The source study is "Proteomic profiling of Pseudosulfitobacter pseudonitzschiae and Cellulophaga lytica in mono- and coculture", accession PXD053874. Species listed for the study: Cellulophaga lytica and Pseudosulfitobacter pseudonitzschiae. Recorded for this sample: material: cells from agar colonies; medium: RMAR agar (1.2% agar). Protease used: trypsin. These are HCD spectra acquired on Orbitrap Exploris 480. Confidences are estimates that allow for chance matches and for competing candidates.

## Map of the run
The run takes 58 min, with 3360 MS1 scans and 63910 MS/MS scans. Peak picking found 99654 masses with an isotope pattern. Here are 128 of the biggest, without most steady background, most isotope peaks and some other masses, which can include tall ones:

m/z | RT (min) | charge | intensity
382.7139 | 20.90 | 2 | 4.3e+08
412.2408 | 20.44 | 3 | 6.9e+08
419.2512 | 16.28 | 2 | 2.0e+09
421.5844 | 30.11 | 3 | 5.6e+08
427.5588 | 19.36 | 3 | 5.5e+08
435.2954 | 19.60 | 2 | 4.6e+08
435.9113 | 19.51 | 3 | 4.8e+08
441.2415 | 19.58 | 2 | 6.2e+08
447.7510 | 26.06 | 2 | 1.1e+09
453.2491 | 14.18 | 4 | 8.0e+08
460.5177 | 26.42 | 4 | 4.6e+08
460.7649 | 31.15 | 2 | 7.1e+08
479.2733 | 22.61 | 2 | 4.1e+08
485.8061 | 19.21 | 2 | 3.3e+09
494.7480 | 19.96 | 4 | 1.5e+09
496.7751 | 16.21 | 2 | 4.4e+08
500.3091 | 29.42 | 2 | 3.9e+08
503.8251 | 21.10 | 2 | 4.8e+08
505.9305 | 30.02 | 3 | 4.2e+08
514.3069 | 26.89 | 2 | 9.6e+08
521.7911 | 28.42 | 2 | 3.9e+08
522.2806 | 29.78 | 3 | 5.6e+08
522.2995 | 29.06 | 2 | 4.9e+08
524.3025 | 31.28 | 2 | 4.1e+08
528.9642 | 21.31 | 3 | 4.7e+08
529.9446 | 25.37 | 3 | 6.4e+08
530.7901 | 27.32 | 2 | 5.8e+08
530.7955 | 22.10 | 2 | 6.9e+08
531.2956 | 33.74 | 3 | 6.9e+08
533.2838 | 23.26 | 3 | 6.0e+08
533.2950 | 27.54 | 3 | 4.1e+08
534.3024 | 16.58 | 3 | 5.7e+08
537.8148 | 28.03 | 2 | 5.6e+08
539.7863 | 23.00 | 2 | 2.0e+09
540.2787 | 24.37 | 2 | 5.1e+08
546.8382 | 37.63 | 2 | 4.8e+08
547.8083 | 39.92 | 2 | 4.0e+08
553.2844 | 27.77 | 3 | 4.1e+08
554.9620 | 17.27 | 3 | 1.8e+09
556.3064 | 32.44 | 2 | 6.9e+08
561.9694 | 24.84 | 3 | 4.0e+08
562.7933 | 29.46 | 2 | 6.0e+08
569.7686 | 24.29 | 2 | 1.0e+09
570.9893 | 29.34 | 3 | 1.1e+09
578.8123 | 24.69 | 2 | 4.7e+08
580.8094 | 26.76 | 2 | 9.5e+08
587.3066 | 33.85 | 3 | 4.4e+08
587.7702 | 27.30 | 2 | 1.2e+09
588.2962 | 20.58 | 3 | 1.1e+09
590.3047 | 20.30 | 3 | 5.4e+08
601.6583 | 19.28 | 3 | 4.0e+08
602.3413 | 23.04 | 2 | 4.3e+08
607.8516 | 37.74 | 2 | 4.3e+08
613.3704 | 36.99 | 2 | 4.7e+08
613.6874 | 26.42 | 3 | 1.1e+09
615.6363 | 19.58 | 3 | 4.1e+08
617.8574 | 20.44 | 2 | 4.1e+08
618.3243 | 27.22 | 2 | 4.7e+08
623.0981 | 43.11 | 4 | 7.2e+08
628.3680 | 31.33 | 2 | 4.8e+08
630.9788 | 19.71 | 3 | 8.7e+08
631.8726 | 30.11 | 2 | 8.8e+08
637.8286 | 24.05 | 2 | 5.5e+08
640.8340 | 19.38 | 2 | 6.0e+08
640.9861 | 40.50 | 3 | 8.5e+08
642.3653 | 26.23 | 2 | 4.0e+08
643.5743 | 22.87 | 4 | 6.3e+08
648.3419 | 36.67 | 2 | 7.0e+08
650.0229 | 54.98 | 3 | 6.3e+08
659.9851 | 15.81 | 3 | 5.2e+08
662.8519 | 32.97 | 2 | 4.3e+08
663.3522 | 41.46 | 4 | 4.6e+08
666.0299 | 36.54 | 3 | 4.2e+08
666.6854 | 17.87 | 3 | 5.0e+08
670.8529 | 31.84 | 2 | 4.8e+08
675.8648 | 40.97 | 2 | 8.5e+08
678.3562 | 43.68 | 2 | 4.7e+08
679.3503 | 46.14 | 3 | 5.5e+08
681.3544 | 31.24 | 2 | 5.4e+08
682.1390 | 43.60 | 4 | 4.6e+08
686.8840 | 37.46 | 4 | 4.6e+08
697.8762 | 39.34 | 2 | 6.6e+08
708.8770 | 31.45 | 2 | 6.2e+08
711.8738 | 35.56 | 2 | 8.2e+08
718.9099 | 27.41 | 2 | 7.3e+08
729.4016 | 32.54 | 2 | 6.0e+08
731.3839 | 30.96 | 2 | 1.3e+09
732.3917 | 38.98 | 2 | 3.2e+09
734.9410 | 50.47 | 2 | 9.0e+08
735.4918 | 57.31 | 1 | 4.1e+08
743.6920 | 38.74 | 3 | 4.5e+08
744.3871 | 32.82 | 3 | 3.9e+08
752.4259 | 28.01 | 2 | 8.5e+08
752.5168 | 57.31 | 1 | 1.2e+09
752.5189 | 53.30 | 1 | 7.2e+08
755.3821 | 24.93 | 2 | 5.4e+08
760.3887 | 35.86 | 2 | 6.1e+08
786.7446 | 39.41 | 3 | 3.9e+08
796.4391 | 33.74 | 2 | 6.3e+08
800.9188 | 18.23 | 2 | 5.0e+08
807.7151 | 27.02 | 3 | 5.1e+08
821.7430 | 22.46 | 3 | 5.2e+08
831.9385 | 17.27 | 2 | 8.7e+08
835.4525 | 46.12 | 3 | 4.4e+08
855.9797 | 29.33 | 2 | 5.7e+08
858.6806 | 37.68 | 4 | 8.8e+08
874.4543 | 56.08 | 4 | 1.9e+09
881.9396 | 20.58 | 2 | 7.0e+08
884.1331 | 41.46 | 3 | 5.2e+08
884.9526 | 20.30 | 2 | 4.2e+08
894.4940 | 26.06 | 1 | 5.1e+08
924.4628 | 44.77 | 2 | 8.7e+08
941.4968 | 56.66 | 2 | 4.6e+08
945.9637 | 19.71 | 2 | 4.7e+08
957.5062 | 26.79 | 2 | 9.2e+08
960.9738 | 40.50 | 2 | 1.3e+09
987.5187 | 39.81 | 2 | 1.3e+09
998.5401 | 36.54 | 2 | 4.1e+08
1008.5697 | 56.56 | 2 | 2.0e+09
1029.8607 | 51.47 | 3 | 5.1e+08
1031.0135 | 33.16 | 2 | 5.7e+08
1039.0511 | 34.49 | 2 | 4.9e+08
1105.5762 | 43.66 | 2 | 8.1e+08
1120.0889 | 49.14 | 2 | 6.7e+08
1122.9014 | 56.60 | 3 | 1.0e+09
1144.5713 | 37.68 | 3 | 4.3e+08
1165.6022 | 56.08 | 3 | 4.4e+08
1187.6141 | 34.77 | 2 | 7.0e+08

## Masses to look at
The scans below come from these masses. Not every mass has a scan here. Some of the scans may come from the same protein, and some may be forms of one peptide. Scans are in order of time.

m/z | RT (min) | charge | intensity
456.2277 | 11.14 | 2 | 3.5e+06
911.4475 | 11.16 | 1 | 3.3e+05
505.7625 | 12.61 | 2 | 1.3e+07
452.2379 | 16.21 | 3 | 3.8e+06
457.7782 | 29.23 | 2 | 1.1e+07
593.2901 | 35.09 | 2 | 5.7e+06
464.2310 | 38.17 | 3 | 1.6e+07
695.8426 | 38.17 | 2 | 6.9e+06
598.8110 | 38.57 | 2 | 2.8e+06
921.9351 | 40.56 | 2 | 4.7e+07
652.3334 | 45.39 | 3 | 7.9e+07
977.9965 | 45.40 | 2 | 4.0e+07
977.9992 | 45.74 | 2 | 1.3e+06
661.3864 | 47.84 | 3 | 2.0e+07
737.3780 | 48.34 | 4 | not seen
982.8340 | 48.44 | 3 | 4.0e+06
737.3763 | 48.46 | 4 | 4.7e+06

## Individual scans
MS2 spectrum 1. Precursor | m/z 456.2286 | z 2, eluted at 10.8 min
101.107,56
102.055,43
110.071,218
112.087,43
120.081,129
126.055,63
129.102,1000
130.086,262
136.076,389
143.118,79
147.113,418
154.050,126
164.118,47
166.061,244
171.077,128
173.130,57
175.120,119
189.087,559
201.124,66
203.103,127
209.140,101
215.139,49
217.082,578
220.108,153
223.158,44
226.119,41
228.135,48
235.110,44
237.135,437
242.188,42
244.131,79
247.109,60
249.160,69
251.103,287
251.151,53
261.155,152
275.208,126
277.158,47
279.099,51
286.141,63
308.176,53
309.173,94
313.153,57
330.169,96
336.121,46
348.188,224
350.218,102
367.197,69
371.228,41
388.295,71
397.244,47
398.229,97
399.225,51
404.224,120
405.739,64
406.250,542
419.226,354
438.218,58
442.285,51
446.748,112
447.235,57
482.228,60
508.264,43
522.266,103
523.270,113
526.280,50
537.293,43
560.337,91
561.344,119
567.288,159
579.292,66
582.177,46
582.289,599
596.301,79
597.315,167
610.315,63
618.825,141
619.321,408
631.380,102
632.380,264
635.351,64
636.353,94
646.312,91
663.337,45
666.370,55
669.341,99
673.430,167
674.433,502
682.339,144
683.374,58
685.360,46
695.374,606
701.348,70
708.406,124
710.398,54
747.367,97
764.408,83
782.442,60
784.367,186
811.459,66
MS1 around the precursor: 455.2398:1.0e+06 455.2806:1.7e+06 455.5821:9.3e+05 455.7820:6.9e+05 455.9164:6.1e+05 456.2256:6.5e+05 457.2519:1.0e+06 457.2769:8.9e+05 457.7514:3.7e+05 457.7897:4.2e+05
Matches:
1. SELYASNK (99%)
Fragment ions: K immonium (101.107) | E immonium (102.055) | y1-18 (129.102) | y1-17 (130.086) | Y immonium (136.076) | y1 (147.113) | a2 (189.087) | b2 (217.082) | y2-17 (244.131) | y2 (261.155) | b3 (330.169) | y3 (348.188) | y4 (419.226) | y5 (582.289) | y6 (695.374)

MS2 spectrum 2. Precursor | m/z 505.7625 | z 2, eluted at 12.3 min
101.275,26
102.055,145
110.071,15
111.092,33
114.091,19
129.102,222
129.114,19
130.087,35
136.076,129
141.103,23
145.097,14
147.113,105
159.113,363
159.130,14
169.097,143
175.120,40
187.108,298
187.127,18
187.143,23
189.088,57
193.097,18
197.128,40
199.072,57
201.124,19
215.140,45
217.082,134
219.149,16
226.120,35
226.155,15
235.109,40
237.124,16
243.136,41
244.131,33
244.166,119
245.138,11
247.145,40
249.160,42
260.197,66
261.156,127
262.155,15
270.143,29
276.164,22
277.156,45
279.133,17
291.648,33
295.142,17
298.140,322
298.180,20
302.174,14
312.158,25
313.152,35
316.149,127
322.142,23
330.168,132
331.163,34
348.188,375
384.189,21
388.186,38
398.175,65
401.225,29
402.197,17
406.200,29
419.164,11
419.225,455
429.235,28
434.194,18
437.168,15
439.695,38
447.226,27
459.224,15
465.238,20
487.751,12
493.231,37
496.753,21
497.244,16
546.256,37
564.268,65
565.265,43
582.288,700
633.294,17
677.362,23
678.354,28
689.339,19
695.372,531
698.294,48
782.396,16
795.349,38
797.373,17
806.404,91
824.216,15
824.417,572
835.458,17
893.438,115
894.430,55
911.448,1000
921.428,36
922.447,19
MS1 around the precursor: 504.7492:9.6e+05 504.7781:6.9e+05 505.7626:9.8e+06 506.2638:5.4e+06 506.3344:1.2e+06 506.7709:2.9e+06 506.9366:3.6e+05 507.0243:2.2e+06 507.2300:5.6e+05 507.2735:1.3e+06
Relative to scan 1, the neutral mass is about 99.07 Da heavier. The peaks in common include scan 1's y1, y2, y3, y4, y5 and y6. Moved by the same mass: scan 1's b2 to 316.149 (b3 here), b3 to 429.235 (b4 here).
Matches:
1. VSELYASNK (99%)
Fragment ions: E immonium (102.055) | y1-18 (129.102) | y1-17 (130.087) | Y immonium (136.076) | y1 (147.113) | a2 (159.113) | b2-18 (169.097) | b2 (187.108) | SE-28 internal (189.088) | SE-18 internal (199.072) | EL-28 internal (215.140) | SE internal (217.082) | YA internal (235.109) | EL internal (243.136) | y2-17 (244.131) | LY-28 internal (249.160) | y2 (261.156) | LY internal (277.156) | y5^2+ (291.648) | b3-18 (298.140) | SEL-18 internal (312.158) | b3 (316.149) | YAS internal (322.142) | SEL internal (330.168) | y3-17 (331.163) | y3 (348.188) | ELY-18 internal (388.186) | y4-17 (402.197) | ELY internal (406.200) | y4 (419.225) | b4 (429.235) | y8-18^2+ (447.226) | SELY internal (493.231) | precursor-18^2+ (496.753) | precursor-17^2+ (497.244) | y5-17 (565.265) | y5 (582.288) | y6-18 (677.362) | y6 (695.372) | y7-18 (806.404) | y7 (824.417) | y8-18 (893.438) | y8 (911.448)

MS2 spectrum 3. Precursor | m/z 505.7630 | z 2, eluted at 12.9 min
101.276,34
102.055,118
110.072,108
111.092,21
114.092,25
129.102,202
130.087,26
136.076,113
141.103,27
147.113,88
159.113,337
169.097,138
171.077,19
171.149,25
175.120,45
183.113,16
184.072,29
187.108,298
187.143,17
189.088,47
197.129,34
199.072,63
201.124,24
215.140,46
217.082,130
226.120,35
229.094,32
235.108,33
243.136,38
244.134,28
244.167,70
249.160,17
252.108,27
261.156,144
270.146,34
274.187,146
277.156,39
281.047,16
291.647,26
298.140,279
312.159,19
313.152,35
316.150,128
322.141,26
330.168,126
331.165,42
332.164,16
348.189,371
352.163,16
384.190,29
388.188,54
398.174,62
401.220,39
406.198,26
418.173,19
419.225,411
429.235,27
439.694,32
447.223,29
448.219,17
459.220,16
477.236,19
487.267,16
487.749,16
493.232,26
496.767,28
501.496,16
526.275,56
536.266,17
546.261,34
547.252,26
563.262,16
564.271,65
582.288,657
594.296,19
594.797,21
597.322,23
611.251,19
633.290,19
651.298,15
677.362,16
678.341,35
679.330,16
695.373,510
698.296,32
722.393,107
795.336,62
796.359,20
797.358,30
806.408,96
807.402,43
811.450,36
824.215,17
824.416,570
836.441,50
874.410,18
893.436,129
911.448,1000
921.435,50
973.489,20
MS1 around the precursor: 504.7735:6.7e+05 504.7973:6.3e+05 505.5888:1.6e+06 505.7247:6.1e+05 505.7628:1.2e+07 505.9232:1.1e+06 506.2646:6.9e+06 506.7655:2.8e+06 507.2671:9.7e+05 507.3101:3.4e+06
The same precursor as scan 2. Shared peaks include that scan's y2, y3, y4, y5, y5^2+, y6, y7 and y8.
Matches:
1. VSELYASNK (99%)
Fragment ions: E immonium (102.055) | y1-18 (129.102) | y1-17 (130.087) | Y immonium (136.076) | y1 (147.113) | a2 (159.113) | b2-18 (169.097) | b2 (187.108) | SE-28 internal (189.088) | SE-18 internal (199.072) | EL-28 internal (215.140) | SE internal (217.082) | YA internal (235.108) | EL internal (243.136) | LY-28 internal (249.160) | y2 (261.156) | LY internal (277.156) | y5^2+ (291.647) | b3-18 (298.140) | b3 (316.150) | YAS internal (322.141) | SEL internal (330.168) | y3-17 (331.165) | y3 (348.189) | ELY-18 internal (388.188) | ELY internal (406.198) | y4 (419.225) | b4 (429.235) | y8-18^2+ (447.223) | ELYA internal (477.236) | SELY internal (493.232) | y5 (582.288) | y6-18 (677.362) | y6-17 (678.341) | y6 (695.373) | y7-18 (806.408) | y7 (824.416) | y8-18 (893.436) | y8 (911.448)

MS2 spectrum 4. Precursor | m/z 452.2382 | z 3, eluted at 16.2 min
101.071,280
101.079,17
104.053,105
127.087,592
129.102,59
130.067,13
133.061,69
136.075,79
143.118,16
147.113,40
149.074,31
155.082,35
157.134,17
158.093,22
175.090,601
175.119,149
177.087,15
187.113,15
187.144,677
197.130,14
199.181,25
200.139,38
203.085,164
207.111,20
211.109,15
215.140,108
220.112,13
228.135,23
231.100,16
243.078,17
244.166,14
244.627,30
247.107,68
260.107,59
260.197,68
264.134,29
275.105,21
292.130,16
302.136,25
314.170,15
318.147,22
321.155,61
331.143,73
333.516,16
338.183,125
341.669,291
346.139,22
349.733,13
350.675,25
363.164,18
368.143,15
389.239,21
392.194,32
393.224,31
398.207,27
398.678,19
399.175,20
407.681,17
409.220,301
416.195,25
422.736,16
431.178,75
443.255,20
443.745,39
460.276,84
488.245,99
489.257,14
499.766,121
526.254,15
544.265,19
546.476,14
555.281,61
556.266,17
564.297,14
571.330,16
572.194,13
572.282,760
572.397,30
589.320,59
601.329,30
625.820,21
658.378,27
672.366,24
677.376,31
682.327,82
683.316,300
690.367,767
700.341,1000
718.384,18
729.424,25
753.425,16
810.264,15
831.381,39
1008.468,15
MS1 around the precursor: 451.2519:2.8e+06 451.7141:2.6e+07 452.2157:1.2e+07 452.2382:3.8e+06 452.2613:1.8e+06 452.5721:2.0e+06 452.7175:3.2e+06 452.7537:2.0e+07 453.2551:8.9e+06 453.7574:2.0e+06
Matches:
1. NLEPGDKLPSER (90%)
Fragment ions: y1-17 (158.093) | y1 (175.119) | a2 (200.139) | b2-17 (211.109) | b2 (228.135) | y4^2+ (244.627) | y9^3+ (333.516) | y4 (488.245) | y9^2+ (499.766) | y10-18^2+ (555.281) | y5 (601.329) | y6 (729.424)
Probable second peptide in the scan: AMQYAYR, 2+, precursor 451.71. Ions: b2 (203.085) | b3 (331.143) | y2 (338.183) | y3 (409.220) | y4 (572.282) | y5 (700.341) | y6 (831.381)

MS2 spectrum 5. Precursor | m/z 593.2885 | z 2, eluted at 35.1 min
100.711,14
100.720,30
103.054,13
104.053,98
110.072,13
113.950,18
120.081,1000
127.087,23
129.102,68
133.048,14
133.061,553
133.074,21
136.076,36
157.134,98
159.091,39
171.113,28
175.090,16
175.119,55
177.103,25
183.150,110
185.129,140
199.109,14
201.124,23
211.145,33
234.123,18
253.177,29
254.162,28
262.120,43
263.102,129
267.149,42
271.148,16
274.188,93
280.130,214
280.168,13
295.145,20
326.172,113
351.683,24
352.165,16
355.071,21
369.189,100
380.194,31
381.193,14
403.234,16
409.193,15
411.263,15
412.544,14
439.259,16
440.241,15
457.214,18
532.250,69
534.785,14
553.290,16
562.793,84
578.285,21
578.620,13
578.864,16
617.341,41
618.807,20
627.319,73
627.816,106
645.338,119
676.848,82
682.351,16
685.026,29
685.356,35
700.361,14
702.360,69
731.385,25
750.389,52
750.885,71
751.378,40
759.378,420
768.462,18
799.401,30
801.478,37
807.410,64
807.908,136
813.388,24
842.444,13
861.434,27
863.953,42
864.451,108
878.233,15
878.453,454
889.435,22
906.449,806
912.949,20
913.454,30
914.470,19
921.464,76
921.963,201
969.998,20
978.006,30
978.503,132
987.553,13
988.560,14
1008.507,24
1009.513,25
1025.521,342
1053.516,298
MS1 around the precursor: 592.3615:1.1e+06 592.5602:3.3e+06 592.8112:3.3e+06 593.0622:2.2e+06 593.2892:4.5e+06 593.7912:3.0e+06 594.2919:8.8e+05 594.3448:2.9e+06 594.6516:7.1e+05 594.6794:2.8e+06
Matches:
1. RPDYIGGFFN (99%)
Fragment ions: F immonium (120.081) | y1 (133.061) | Y immonium (136.076) | IG internal (171.113) | b2 (254.162) | y2-18 (262.120) | y2-17 (263.102) | FF-28 internal (267.149) | y2 (280.130) | FF internal (295.145) | b6^2+ (351.683) | b3-17 (352.165) | b3 (369.189) | b7^2+ (380.194) | b4 (532.250) | a5 (617.341) | b5 (645.338) | b6 (702.360) | a7 (731.385) | b7 (759.378) | a8 (878.453) | b8 (906.449) | a9 (1025.521) | b9 (1053.516)

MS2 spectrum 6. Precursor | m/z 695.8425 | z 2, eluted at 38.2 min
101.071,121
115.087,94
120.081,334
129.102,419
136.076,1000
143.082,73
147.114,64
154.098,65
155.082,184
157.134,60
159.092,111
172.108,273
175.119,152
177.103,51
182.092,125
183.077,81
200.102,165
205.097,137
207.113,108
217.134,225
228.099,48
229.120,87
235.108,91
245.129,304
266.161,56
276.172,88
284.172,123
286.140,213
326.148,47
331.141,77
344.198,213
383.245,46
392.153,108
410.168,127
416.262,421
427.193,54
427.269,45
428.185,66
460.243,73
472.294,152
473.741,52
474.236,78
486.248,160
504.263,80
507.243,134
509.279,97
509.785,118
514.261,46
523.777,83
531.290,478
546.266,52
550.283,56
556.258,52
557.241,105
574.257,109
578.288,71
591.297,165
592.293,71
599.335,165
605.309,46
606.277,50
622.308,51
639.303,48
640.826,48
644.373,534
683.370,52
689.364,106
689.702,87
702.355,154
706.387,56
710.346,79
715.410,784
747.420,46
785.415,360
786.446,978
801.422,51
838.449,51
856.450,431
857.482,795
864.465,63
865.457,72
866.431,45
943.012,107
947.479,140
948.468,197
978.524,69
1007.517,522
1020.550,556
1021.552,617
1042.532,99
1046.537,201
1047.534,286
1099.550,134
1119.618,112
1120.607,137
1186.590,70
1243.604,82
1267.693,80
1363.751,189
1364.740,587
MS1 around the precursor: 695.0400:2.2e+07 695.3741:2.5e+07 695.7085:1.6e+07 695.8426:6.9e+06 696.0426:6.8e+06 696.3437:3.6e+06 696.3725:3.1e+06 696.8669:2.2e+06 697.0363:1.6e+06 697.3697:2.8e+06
Matches:
1. FGSGWAWLCVHK (90%)
Fragment ions: F immonium (120.081) | y1-18 (129.102) | y1 (147.114) | W immonium (159.092) | a2 (177.103) | b2 (205.097) | y2-18 (266.161) | y2 (284.172) | b4-18 (331.141) | y3 (383.245) | y4 (486.248) | y9^2+ (550.283) | y5 (599.335) | b6 (606.277) | y11^2+ (622.308) | y6 (785.415) | y7 (856.450) | y8 (1042.532) | y9 (1099.550) | y10 (1186.590) | y11 (1243.604)

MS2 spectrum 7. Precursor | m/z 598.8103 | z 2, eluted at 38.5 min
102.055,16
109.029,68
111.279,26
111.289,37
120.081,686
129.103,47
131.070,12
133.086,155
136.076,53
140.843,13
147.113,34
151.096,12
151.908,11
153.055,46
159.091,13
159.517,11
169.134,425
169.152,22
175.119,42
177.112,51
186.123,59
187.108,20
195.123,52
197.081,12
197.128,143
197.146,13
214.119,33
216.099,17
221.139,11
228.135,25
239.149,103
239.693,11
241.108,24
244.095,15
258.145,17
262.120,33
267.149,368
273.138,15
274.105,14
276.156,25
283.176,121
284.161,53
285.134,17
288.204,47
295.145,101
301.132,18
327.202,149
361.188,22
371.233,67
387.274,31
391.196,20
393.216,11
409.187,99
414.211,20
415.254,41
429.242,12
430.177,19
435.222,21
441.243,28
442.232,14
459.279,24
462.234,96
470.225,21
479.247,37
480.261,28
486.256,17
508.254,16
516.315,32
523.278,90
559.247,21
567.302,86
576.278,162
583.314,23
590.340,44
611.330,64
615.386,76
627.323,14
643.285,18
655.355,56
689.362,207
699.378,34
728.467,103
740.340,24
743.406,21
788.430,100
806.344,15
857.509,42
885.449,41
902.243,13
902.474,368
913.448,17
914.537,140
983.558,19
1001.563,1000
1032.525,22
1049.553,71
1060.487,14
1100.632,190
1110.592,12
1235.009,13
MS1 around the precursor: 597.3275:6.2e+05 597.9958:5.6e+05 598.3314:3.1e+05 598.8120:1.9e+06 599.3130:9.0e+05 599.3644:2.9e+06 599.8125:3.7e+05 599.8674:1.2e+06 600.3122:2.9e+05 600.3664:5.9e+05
Matches:
1. FFNVINWEK (99%)
Fragment ions: E immonium (102.055) | F immonium (120.081) | y1-18 (129.103) | y1 (147.113) | W immonium (159.091) | y2-18 (258.145) | a2 (267.149) | y2 (276.156) | b2 (295.145) | NVI internal (327.202) | FNV internal (361.188) | b3 (409.187) | INW internal (414.211) | NVIN internal (441.243) | y3 (462.234) | a4 (480.261) | b4 (508.254) | y4-17 (559.247) | y4 (576.278) | y5 (689.362) | y6 (788.430) | y7-17 (885.449) | y7 (902.474) | y8-17 (1032.525)

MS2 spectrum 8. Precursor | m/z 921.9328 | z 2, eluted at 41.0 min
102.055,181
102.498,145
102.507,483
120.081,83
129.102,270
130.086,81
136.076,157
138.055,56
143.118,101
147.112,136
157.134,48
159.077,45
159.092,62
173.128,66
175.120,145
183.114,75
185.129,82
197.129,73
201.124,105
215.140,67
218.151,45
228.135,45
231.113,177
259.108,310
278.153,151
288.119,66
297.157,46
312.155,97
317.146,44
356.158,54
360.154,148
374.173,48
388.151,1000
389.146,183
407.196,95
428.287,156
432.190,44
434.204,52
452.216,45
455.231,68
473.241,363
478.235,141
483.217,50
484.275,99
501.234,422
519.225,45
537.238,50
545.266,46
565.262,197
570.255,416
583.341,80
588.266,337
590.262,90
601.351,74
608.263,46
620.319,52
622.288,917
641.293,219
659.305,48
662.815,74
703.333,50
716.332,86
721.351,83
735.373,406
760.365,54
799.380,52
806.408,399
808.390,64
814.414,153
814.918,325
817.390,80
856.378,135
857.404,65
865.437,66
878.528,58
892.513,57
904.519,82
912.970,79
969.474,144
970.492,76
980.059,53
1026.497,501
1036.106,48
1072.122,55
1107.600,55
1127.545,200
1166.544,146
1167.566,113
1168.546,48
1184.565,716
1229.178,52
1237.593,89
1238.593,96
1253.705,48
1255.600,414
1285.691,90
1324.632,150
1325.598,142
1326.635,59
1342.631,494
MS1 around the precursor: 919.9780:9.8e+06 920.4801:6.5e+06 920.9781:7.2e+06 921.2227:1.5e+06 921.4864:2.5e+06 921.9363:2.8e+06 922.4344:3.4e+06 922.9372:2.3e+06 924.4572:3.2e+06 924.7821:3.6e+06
Matches: not identified

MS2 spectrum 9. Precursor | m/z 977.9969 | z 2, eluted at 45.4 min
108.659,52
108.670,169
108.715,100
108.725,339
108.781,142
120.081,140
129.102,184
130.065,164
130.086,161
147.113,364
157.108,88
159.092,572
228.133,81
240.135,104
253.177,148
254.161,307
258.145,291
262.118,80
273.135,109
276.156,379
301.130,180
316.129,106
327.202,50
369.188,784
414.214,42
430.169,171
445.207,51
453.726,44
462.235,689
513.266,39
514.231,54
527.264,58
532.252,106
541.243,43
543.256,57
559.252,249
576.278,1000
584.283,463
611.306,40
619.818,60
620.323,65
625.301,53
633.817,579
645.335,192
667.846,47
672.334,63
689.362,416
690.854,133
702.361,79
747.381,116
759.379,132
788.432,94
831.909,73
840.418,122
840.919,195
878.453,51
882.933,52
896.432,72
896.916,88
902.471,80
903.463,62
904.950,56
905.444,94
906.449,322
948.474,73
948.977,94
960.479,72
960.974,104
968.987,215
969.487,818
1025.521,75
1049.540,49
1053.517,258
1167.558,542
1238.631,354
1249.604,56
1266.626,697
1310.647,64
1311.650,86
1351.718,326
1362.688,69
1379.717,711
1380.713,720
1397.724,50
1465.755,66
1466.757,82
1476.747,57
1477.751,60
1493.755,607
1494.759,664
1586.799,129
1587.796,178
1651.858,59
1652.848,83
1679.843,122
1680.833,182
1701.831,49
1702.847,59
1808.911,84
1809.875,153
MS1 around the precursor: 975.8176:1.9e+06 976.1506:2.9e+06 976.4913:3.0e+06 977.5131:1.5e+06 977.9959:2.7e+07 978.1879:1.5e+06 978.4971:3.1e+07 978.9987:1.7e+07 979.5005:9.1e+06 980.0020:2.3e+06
Compared with scan 7, the neutral mass is about 758.37 Da heavier. Shared peaks include that scan's y1, y2, y3, y4, y5, y6 and y7. Shifted by that mass: scan 7's b2 to 1053.517 (b9 here), b3 to 1167.558 (b10 here), b4 to 1266.626 (b11 here).
Matches:
1. RPDYIGGFFNVINWEK (99%)
Fragment ions: F immonium (120.081) | y1-18 (129.102) | y1-17 (130.086) | y1 (147.113) | W immonium (159.092) | IN internal (228.133) | b2 (254.161) | y2-18 (258.145) | FN internal (262.118) | NW-28 internal (273.135) | y2 (276.156) | NW internal (301.130) | WE internal (316.129) | NVI internal (327.202) | b3 (369.188) | INW internal (414.214) | NWE internal (430.169) | y3-17 (445.207) | b8^2+ (453.726) | y3 (462.235) | b9^2+ (527.264) | b4 (532.252) | INWE internal (543.256) | y4-17 (559.252) | y4 (576.278) | b10^2+ (584.283) | b11-17^2+ (625.301) | b11^2+ (633.817) | b5 (645.335) | y5-17 (672.334) | y5 (689.362) | b6 (702.361) | b13^2+ (747.381) | b7 (759.379) | y6 (788.432) | b14-17^2+ (831.909) | b14^2+ (840.418) | b14^2+ isotope (840.919) | a8 (878.453) | b15-17^2+ (896.432) | y7 (902.471) | b15^2+ (904.950) | b15^2+ isotope (905.444) | b8 (906.449) | precursor-18^2+ (968.987) | precursor-17^2+ (969.487) | a9 (1025.521) | y8 (1049.540) | b9 (1053.517) | b10 (1167.558) | a11 (1238.631) | b11-17 (1249.604) | b11 (1266.626) | y11 (1310.647) | y11 isotope (1311.650) | a12 (1351.718) | b12-17 (1362.688) | b12 (1379.717) | b12 isotope (1380.713) | a13 (1465.755) | a13 isotope (1466.757) | b13 (1493.755) | b13 isotope (1494.759) | y13 (1586.799) | y13 isotope (1587.796) | b14 (1679.843) | b14 isotope (1680.833) | y14 (1701.831) | y14 isotope (1702.847)

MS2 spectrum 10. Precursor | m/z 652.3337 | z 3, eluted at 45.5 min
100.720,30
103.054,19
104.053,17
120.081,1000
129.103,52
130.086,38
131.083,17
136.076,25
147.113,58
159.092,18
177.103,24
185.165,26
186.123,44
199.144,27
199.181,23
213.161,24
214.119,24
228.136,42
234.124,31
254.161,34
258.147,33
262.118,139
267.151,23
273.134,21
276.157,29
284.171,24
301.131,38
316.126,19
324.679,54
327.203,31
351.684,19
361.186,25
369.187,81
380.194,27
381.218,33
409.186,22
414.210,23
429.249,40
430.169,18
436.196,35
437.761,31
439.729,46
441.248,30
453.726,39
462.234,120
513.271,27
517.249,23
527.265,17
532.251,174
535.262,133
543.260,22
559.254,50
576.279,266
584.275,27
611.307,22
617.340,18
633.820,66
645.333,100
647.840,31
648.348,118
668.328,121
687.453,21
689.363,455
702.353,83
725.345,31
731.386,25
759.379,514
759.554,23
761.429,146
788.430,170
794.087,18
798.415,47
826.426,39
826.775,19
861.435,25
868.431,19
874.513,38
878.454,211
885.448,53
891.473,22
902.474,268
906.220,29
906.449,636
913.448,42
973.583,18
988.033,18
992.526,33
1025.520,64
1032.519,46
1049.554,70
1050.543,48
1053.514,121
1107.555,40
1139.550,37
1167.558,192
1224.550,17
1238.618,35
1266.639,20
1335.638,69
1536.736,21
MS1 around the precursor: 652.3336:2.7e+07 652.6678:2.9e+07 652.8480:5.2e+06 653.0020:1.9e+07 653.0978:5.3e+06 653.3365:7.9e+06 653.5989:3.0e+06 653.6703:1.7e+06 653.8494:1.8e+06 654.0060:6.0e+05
Same neutral mass as scan 9, in a different charge state and at about the same time. Shared peaks include scan 9's y1, y2, y3, y4, y5, y6, y7 and y8.
Matches:
1. RPDYIGGFFNVINWEK (99%)
Fragment ions: F immonium (120.081) | y1-18 (129.103) | y1-17 (130.086) | Y immonium (136.076) | y1 (147.113) | W immonium (159.092) | VI-28 internal (185.165) | NV-28 internal (186.123) | VI internal (213.161) | NV internal (214.119) | IN internal (228.136) | FN-28 internal (234.124) | b2 (254.161) | y2-18 (258.147) | FN internal (262.118) | NW-28 internal (273.134) | y2 (276.157) | NW internal (301.131) | NVI internal (327.203) | b6^2+ (351.684) | FNV internal (361.186) | b3 (369.187) | b7^2+ (380.194) | FFN internal (409.186) | NVIN internal (441.248) | b8^2+ (453.726) | y3 (462.234) | b9^2+ (527.265) | b4 (532.251) | INWE internal (543.260) | y4-17 (559.254) | y4 (576.279) | b10^2+ (584.275) | a5 (617.340) | b11^2+ (633.820) | b5 (645.333) | y5 (689.363) | b6 (702.353) | a7 (731.386) | b7 (759.379) | y6 (788.430) | a8 (878.454) | y7-17 (885.448) | y7 (902.474) | b8 (906.449) | a9 (1025.520) | y8-17 (1032.519) | y8 (1049.554) | b9 (1053.514) | b10 (1167.558) | b11 (1266.639)

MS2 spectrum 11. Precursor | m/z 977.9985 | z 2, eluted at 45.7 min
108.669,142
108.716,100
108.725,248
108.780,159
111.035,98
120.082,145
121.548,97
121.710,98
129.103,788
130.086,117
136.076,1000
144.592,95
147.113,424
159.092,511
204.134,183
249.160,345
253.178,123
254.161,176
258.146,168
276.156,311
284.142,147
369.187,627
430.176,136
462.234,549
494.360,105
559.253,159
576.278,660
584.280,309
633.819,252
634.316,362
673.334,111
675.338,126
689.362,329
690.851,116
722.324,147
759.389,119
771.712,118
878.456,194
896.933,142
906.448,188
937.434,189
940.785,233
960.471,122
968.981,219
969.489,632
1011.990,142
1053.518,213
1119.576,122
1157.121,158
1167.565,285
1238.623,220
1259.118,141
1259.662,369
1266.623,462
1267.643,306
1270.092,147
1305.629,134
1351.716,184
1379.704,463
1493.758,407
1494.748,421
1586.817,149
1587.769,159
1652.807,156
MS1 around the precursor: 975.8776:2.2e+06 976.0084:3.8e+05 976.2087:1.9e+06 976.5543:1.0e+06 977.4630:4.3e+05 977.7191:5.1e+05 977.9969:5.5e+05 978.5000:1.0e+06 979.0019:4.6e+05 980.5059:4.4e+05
The same neutral mass as scan 10, at another charge and at about the same time. The peaks in common include scan 10's b10^2+, b11, b11^2+, y1, y2, y3, y4 and y5.
Matches:
1. RPDYIGGFFNVINWEK (99%)
Fragment ions: F immonium (120.082) | y1-18 (129.103) | y1-17 (130.086) | Y immonium (136.076) | y1 (147.113) | W immonium (159.092) | b2 (254.161) | y2-18 (258.146) | y2 (276.156) | b3 (369.187) | y3 (462.234) | y4-17 (559.253) | y4 (576.278) | b10^2+ (584.280) | b11^2+ (633.819) | b11^2+ isotope (634.316) | y5 (689.362) | b7 (759.389) | a8 (878.456) | b8 (906.448) | precursor-18^2+ (968.981) | precursor-17^2+ (969.489) | b9 (1053.518) | b10 (1167.565) | b11 (1266.623) | a12 (1351.716) | b12 (1379.704) | b13 (1493.758) | y13 (1586.817)

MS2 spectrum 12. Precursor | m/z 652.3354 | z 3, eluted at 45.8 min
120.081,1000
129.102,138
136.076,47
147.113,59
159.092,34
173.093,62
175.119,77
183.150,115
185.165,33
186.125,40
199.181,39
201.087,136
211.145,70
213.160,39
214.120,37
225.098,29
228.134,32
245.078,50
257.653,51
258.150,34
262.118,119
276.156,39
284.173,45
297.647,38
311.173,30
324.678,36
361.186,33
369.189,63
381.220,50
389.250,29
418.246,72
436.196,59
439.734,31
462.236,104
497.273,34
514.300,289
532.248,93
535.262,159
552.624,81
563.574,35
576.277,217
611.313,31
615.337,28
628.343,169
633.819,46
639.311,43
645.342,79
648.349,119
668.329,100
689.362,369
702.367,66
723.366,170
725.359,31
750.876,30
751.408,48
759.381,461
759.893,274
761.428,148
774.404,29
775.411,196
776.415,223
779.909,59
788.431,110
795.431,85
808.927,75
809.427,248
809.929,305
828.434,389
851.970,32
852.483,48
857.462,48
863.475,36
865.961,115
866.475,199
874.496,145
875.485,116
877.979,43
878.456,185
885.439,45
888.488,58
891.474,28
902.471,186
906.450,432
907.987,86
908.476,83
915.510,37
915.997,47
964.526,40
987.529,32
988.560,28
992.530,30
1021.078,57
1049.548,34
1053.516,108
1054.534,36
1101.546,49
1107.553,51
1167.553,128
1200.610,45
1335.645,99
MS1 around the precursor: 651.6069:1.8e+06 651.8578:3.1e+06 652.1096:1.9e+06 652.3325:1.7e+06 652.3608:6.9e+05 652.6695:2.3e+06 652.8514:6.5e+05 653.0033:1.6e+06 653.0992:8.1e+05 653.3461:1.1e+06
The same neutral mass as scan 11, in a different charge state and at about the same time. Recurring here: that scan's b9, b10, b11^2+, y1, y2, y3, y4 and y5.
Matches:
1. RPDYIGGFFNVINWEK (99%)
Fragment ions: F immonium (120.081) | y1-18 (129.102) | Y immonium (136.076) | y1 (147.113) | W immonium (159.092) | IGG internal (228.134) | GGF internal (262.118) | y2 (276.156) | FNV internal (361.186) | b3 (369.189) | y3 (462.236) | b4 (532.248) | y4 (576.277) | b11^2+ (633.819) | b5 (645.342) | y5 (689.362) | b7 (759.381) | y6 (788.431) | a8 (878.456) | y7 (902.471) | b8 (906.450) | y8 (1049.548) | b9 (1053.516) | b10 (1167.553)
Probable second peptide in the scan: KAFAPEFLNRIDDVIVFNPLER, 4+, precursor 651.61. Ions: y1 (175.119) | b4 (418.246) | y4 (514.300) | y5 (628.343) | y6 (775.411)

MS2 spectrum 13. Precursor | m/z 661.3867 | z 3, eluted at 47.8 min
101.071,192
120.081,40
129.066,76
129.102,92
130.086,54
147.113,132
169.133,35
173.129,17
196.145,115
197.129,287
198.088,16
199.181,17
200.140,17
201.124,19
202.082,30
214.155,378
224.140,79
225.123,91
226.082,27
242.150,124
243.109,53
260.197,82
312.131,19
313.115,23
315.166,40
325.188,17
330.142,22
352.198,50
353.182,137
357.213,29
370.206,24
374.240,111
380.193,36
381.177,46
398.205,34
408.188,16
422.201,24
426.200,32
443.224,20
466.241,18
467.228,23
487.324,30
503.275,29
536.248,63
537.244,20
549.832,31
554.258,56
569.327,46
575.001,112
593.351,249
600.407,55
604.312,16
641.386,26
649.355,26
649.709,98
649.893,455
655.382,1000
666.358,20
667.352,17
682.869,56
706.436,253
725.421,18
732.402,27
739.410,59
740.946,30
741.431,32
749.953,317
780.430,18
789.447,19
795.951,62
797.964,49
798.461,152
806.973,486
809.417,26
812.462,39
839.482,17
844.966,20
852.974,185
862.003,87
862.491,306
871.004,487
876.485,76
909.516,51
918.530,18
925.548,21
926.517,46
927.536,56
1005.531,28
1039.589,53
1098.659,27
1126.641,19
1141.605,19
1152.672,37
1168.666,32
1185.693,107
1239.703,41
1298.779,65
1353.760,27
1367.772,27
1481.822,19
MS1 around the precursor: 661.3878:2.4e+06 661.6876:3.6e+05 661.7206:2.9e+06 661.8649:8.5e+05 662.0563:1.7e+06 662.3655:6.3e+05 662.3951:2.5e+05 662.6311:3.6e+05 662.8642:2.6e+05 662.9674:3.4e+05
Matches:
1. QIQNSIISNIRDLINLK (99%)
Fragment ions: a1 (101.071) | y1-18 (129.102) | y1-17 (130.086) | y1 (147.113) | SI-28 internal (173.129) | SI internal (201.124) | NS internal (202.082) | a2 (214.155) | b2-18 (224.140) | b2-17 (225.123) | b2 (242.150) | QN internal (243.109) | y2 (260.197) | QNS-18 internal (312.131) | NSI internal (315.166) | QNS internal (330.142) | b3-18 (352.198) | b3-17 (353.182) | y3-17 (357.213) | b3 (370.206) | y3 (374.240) | IQNS internal (443.224) | b4-18 (466.241) | b4-17 (467.228) | y4 (487.324) | y9^2+ (549.832) | b5-17 (554.258) | y10^2+ (593.351) | y5 (600.407) | y11-17^2+ (641.386) | y11^2+ (649.893) | precursor-18^3+ (655.382) | b6-18 (666.358) | b12-18^2+ (682.869) | y12^2+ (706.436) | b13-18^2+ (739.410) | y13-18^2+ (740.946) | y13^2+ (749.953) | b7-17 (780.430) | b14-18^2+ (795.951) | y14-18^2+ (797.964) | y14-17^2+ (798.461) | y14^2+ (806.973) | b15-18^2+ (852.974) | y15-18^2+ (862.003) | y15-17^2+ (862.491) | y15^2+ (871.004) | b16-18^2+ (909.516) | b16^2+ (918.530) | y16^2+ (927.536) | y9 (1098.659) | y10-17 (1168.666) | y10 (1185.693) | y11 (1298.779)

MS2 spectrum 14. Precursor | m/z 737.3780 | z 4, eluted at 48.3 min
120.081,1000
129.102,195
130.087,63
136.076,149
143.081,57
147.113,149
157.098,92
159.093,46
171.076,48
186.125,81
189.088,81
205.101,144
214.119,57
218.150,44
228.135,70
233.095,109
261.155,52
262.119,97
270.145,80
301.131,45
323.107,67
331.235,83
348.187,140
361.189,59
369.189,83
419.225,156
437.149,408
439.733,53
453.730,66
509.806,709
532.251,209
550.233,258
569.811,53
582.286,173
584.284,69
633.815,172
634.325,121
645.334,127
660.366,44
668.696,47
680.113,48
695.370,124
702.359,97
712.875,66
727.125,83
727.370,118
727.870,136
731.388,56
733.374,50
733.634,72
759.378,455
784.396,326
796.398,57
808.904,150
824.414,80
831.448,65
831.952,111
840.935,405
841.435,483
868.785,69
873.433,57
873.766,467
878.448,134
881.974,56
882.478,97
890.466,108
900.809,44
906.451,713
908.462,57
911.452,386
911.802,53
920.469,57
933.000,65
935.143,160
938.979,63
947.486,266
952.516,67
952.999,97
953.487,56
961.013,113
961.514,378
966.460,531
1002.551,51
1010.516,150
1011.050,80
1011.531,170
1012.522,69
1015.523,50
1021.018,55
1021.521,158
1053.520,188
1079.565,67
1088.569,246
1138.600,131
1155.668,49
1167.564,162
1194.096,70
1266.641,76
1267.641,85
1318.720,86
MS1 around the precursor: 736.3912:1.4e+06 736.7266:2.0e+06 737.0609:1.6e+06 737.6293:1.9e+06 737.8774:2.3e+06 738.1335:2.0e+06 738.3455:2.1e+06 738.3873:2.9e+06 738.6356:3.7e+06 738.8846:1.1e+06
Compared with scan 12, the neutral mass is about 991.50 Da heavier. The peaks in common include that scan's b4, b5, b7, b8, b9, b10, b11^2+ and y1. Moved by the same mass: that scan's y2 to 1267.641 (y11 here).
Matches:
1. RPDYIGGFFNVINWEKVSELYASNK (99%)
Fragment ions: F immonium (120.081) | y1-18 (129.102) | y1-17 (130.087) | Y immonium (136.076) | y1 (147.113) | W immonium (159.093) | NV-28 internal (186.125) | NV internal (214.119) | IN internal (228.135) | y2 (261.155) | FN internal (262.119) | NW internal (301.131) | y3 (348.187) | FNV internal (361.189) | b3 (369.189) | y4 (419.225) | b8^2+ (453.730) | b4 (532.251) | y10^2+ (569.811) | y5 (582.286) | b10^2+ (584.284) | b11^2+ (633.815) | y11^2+ (634.325) | b5 (645.334) | y6 (695.370) | b6 (702.359) | y12^2+ (727.370) | y12^2+ isotope (727.870) | a7 (731.388) | b7 (759.378) | y13^2+ (784.396) | y7 (824.414) | y14^2+ (840.935) | y14^2+ isotope (841.435) | a8 (878.448) | y15^2+ (890.466) | b8 (906.451) | y8 (911.452) | y16-17^2+ (938.979) | y16^2+ (947.486) | y9 (1010.516) | y17-17^2+ (1012.522) | y17^2+ (1021.018) | b9 (1053.520) | y10 (1138.600) | b10 (1167.564) | b11 (1266.641) | y11 (1267.641)

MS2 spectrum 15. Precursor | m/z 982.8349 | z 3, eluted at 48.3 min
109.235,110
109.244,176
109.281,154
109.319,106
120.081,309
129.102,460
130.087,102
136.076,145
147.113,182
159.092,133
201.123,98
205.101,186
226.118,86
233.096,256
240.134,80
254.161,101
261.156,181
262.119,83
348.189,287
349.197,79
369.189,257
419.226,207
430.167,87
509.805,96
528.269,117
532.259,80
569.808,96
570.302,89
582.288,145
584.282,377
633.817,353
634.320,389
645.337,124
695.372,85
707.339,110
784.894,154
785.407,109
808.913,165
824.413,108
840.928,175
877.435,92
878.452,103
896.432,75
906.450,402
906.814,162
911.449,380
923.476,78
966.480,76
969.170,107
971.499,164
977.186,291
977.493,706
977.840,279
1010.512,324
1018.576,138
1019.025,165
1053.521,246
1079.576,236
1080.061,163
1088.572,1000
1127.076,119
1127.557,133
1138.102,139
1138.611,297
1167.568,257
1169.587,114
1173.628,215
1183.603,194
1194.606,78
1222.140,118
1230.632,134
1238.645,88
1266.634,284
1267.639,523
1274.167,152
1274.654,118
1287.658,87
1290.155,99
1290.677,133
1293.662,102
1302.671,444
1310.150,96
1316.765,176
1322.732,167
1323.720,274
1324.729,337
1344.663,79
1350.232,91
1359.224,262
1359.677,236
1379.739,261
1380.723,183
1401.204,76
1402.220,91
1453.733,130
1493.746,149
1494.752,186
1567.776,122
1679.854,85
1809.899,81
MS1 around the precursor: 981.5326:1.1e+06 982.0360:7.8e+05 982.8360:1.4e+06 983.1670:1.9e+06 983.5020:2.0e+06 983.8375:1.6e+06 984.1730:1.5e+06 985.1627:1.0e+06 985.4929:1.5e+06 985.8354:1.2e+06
Same neutral mass as scan 14, in a different charge state and at about the same time. Recurring here: that scan's y6, y7, y8, y9, y10, y10^2+, y11 and y14^2+.
Matches:
1. RPDYIGGFFNVINWEKVSELYASNK (99%)
Fragment ions: F immonium (120.081) | y1-18 (129.102) | y1-17 (130.087) | Y immonium (136.076) | y1 (147.113) | W immonium (159.092) | b2 (254.161) | y2 (261.156) | GGF internal (262.119) | y3 (348.189) | b3 (369.189) | y4 (419.226) | b4 (532.259) | y10^2+ (569.808) | y5 (582.288) | b10^2+ (584.282) | b11^2+ (633.817) | b11^2+ isotope (634.320) | b5 (645.337) | y6 (695.372) | y7 (824.413) | y14^2+ (840.928) | a8 (878.452) | b15-17^2+ (896.432) | b8 (906.450) | y8 (911.449) | y9 (1010.512) | b9 (1053.521) | y10 (1138.611) | b10 (1167.568) | b11 (1266.634) | y11 (1267.639) | y12 (1453.733) | b13 (1493.746) | b13 isotope (1494.752) | y13 (1567.776) | b14 (1679.854)

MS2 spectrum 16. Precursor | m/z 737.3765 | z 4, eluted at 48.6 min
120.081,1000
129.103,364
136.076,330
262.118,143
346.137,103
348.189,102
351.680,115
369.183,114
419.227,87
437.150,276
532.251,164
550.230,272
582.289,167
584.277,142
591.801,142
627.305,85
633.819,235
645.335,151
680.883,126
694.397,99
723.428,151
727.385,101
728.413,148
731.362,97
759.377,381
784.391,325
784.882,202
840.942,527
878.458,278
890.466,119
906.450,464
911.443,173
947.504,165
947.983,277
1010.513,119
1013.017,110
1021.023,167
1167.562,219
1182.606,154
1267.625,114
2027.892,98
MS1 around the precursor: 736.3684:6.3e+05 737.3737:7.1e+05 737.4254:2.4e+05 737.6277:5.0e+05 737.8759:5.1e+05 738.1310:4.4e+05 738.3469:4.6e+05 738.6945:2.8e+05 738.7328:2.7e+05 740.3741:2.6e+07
Same neutral mass as scan 15, at another charge and at about the same time. The peaks in common include that scan's b10^2+, b11^2+, y3, y4, y5, y8, y9 and y14^2+.
Matches:
1. RPDYIGGFFNVINWEKVSELYASNK (99%)
Fragment ions: F immonium (120.081) | y1-18 (129.103) | Y immonium (136.076) | FN internal (262.118) | y3 (348.189) | b6^2+ (351.680) | b3 (369.183) | y4 (419.227) | b4 (532.251) | y5 (582.289) | b10^2+ (584.277) | b11^2+ (633.819) | b5 (645.335) | b7 (759.377) | y13^2+ (784.391) | y14^2+ (840.942) | y15^2+ (890.466) | b8 (906.450) | y8 (911.443) | y16^2+ (947.504) | y9 (1010.513) | y17^2+ (1021.023) | b10 (1167.562)

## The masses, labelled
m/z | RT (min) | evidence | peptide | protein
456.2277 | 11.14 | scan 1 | SELYASNK | Superoxide dismutase (F0RGP5)
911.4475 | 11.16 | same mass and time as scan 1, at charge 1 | SELYASNK | Superoxide dismutase (F0RGP5)
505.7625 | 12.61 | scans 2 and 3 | VSELYASNK | Superoxide dismutase (F0RGP5)
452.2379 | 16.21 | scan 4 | NLEPGDKLPSER | GntR domain protein (F0RHM6)
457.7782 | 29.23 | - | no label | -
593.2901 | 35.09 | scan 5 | RPDYIGGFFN | Superoxide dismutase (F0RGP5)
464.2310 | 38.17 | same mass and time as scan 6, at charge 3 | FGSGWAWLCVHK | Superoxide dismutase (F0RGP5)
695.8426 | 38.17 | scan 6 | FGSGWAWLCVHK | Superoxide dismutase (F0RGP5)
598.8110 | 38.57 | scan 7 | FFNVINWEK | Superoxide dismutase (F0RGP5)
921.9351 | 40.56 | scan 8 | no label | -
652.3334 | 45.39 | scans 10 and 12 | RPDYIGGFFNVINWEK | Superoxide dismutase (F0RGP5)
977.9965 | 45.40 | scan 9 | RPDYIGGFFNVINWEK | Superoxide dismutase (F0RGP5)
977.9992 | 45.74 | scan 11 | RPDYIGGFFNVINWEK | Superoxide dismutase (F0RGP5)
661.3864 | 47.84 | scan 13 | QIQNSIISNIRDLINLK | GntR domain protein (F0RHM6)
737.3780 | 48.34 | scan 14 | RPDYIGGFFNVINWEKVSELYASNK | Superoxide dismutase (F0RGP5)
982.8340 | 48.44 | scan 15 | RPDYIGGFFNVINWEKVSELYASNK | Superoxide dismutase (F0RGP5)
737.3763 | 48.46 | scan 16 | RPDYIGGFFNVINWEKVSELYASNK | Superoxide dismutase (F0RGP5)

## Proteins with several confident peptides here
- Scans 1, 2, 3, 5, 6, 7, 9, 10, 11, 12, 14, 15 and 16: 7 peptides of Superoxide dismutase (Celly_1246, F0RGP5). These scans cover residues 145-156 and 201-225 of its 225 residues.
- Scans 4 and 13: 2 peptides of GntR domain protein (Celly_0300, F0RHM6). These scans cover residues 13-41 of its 234 residues.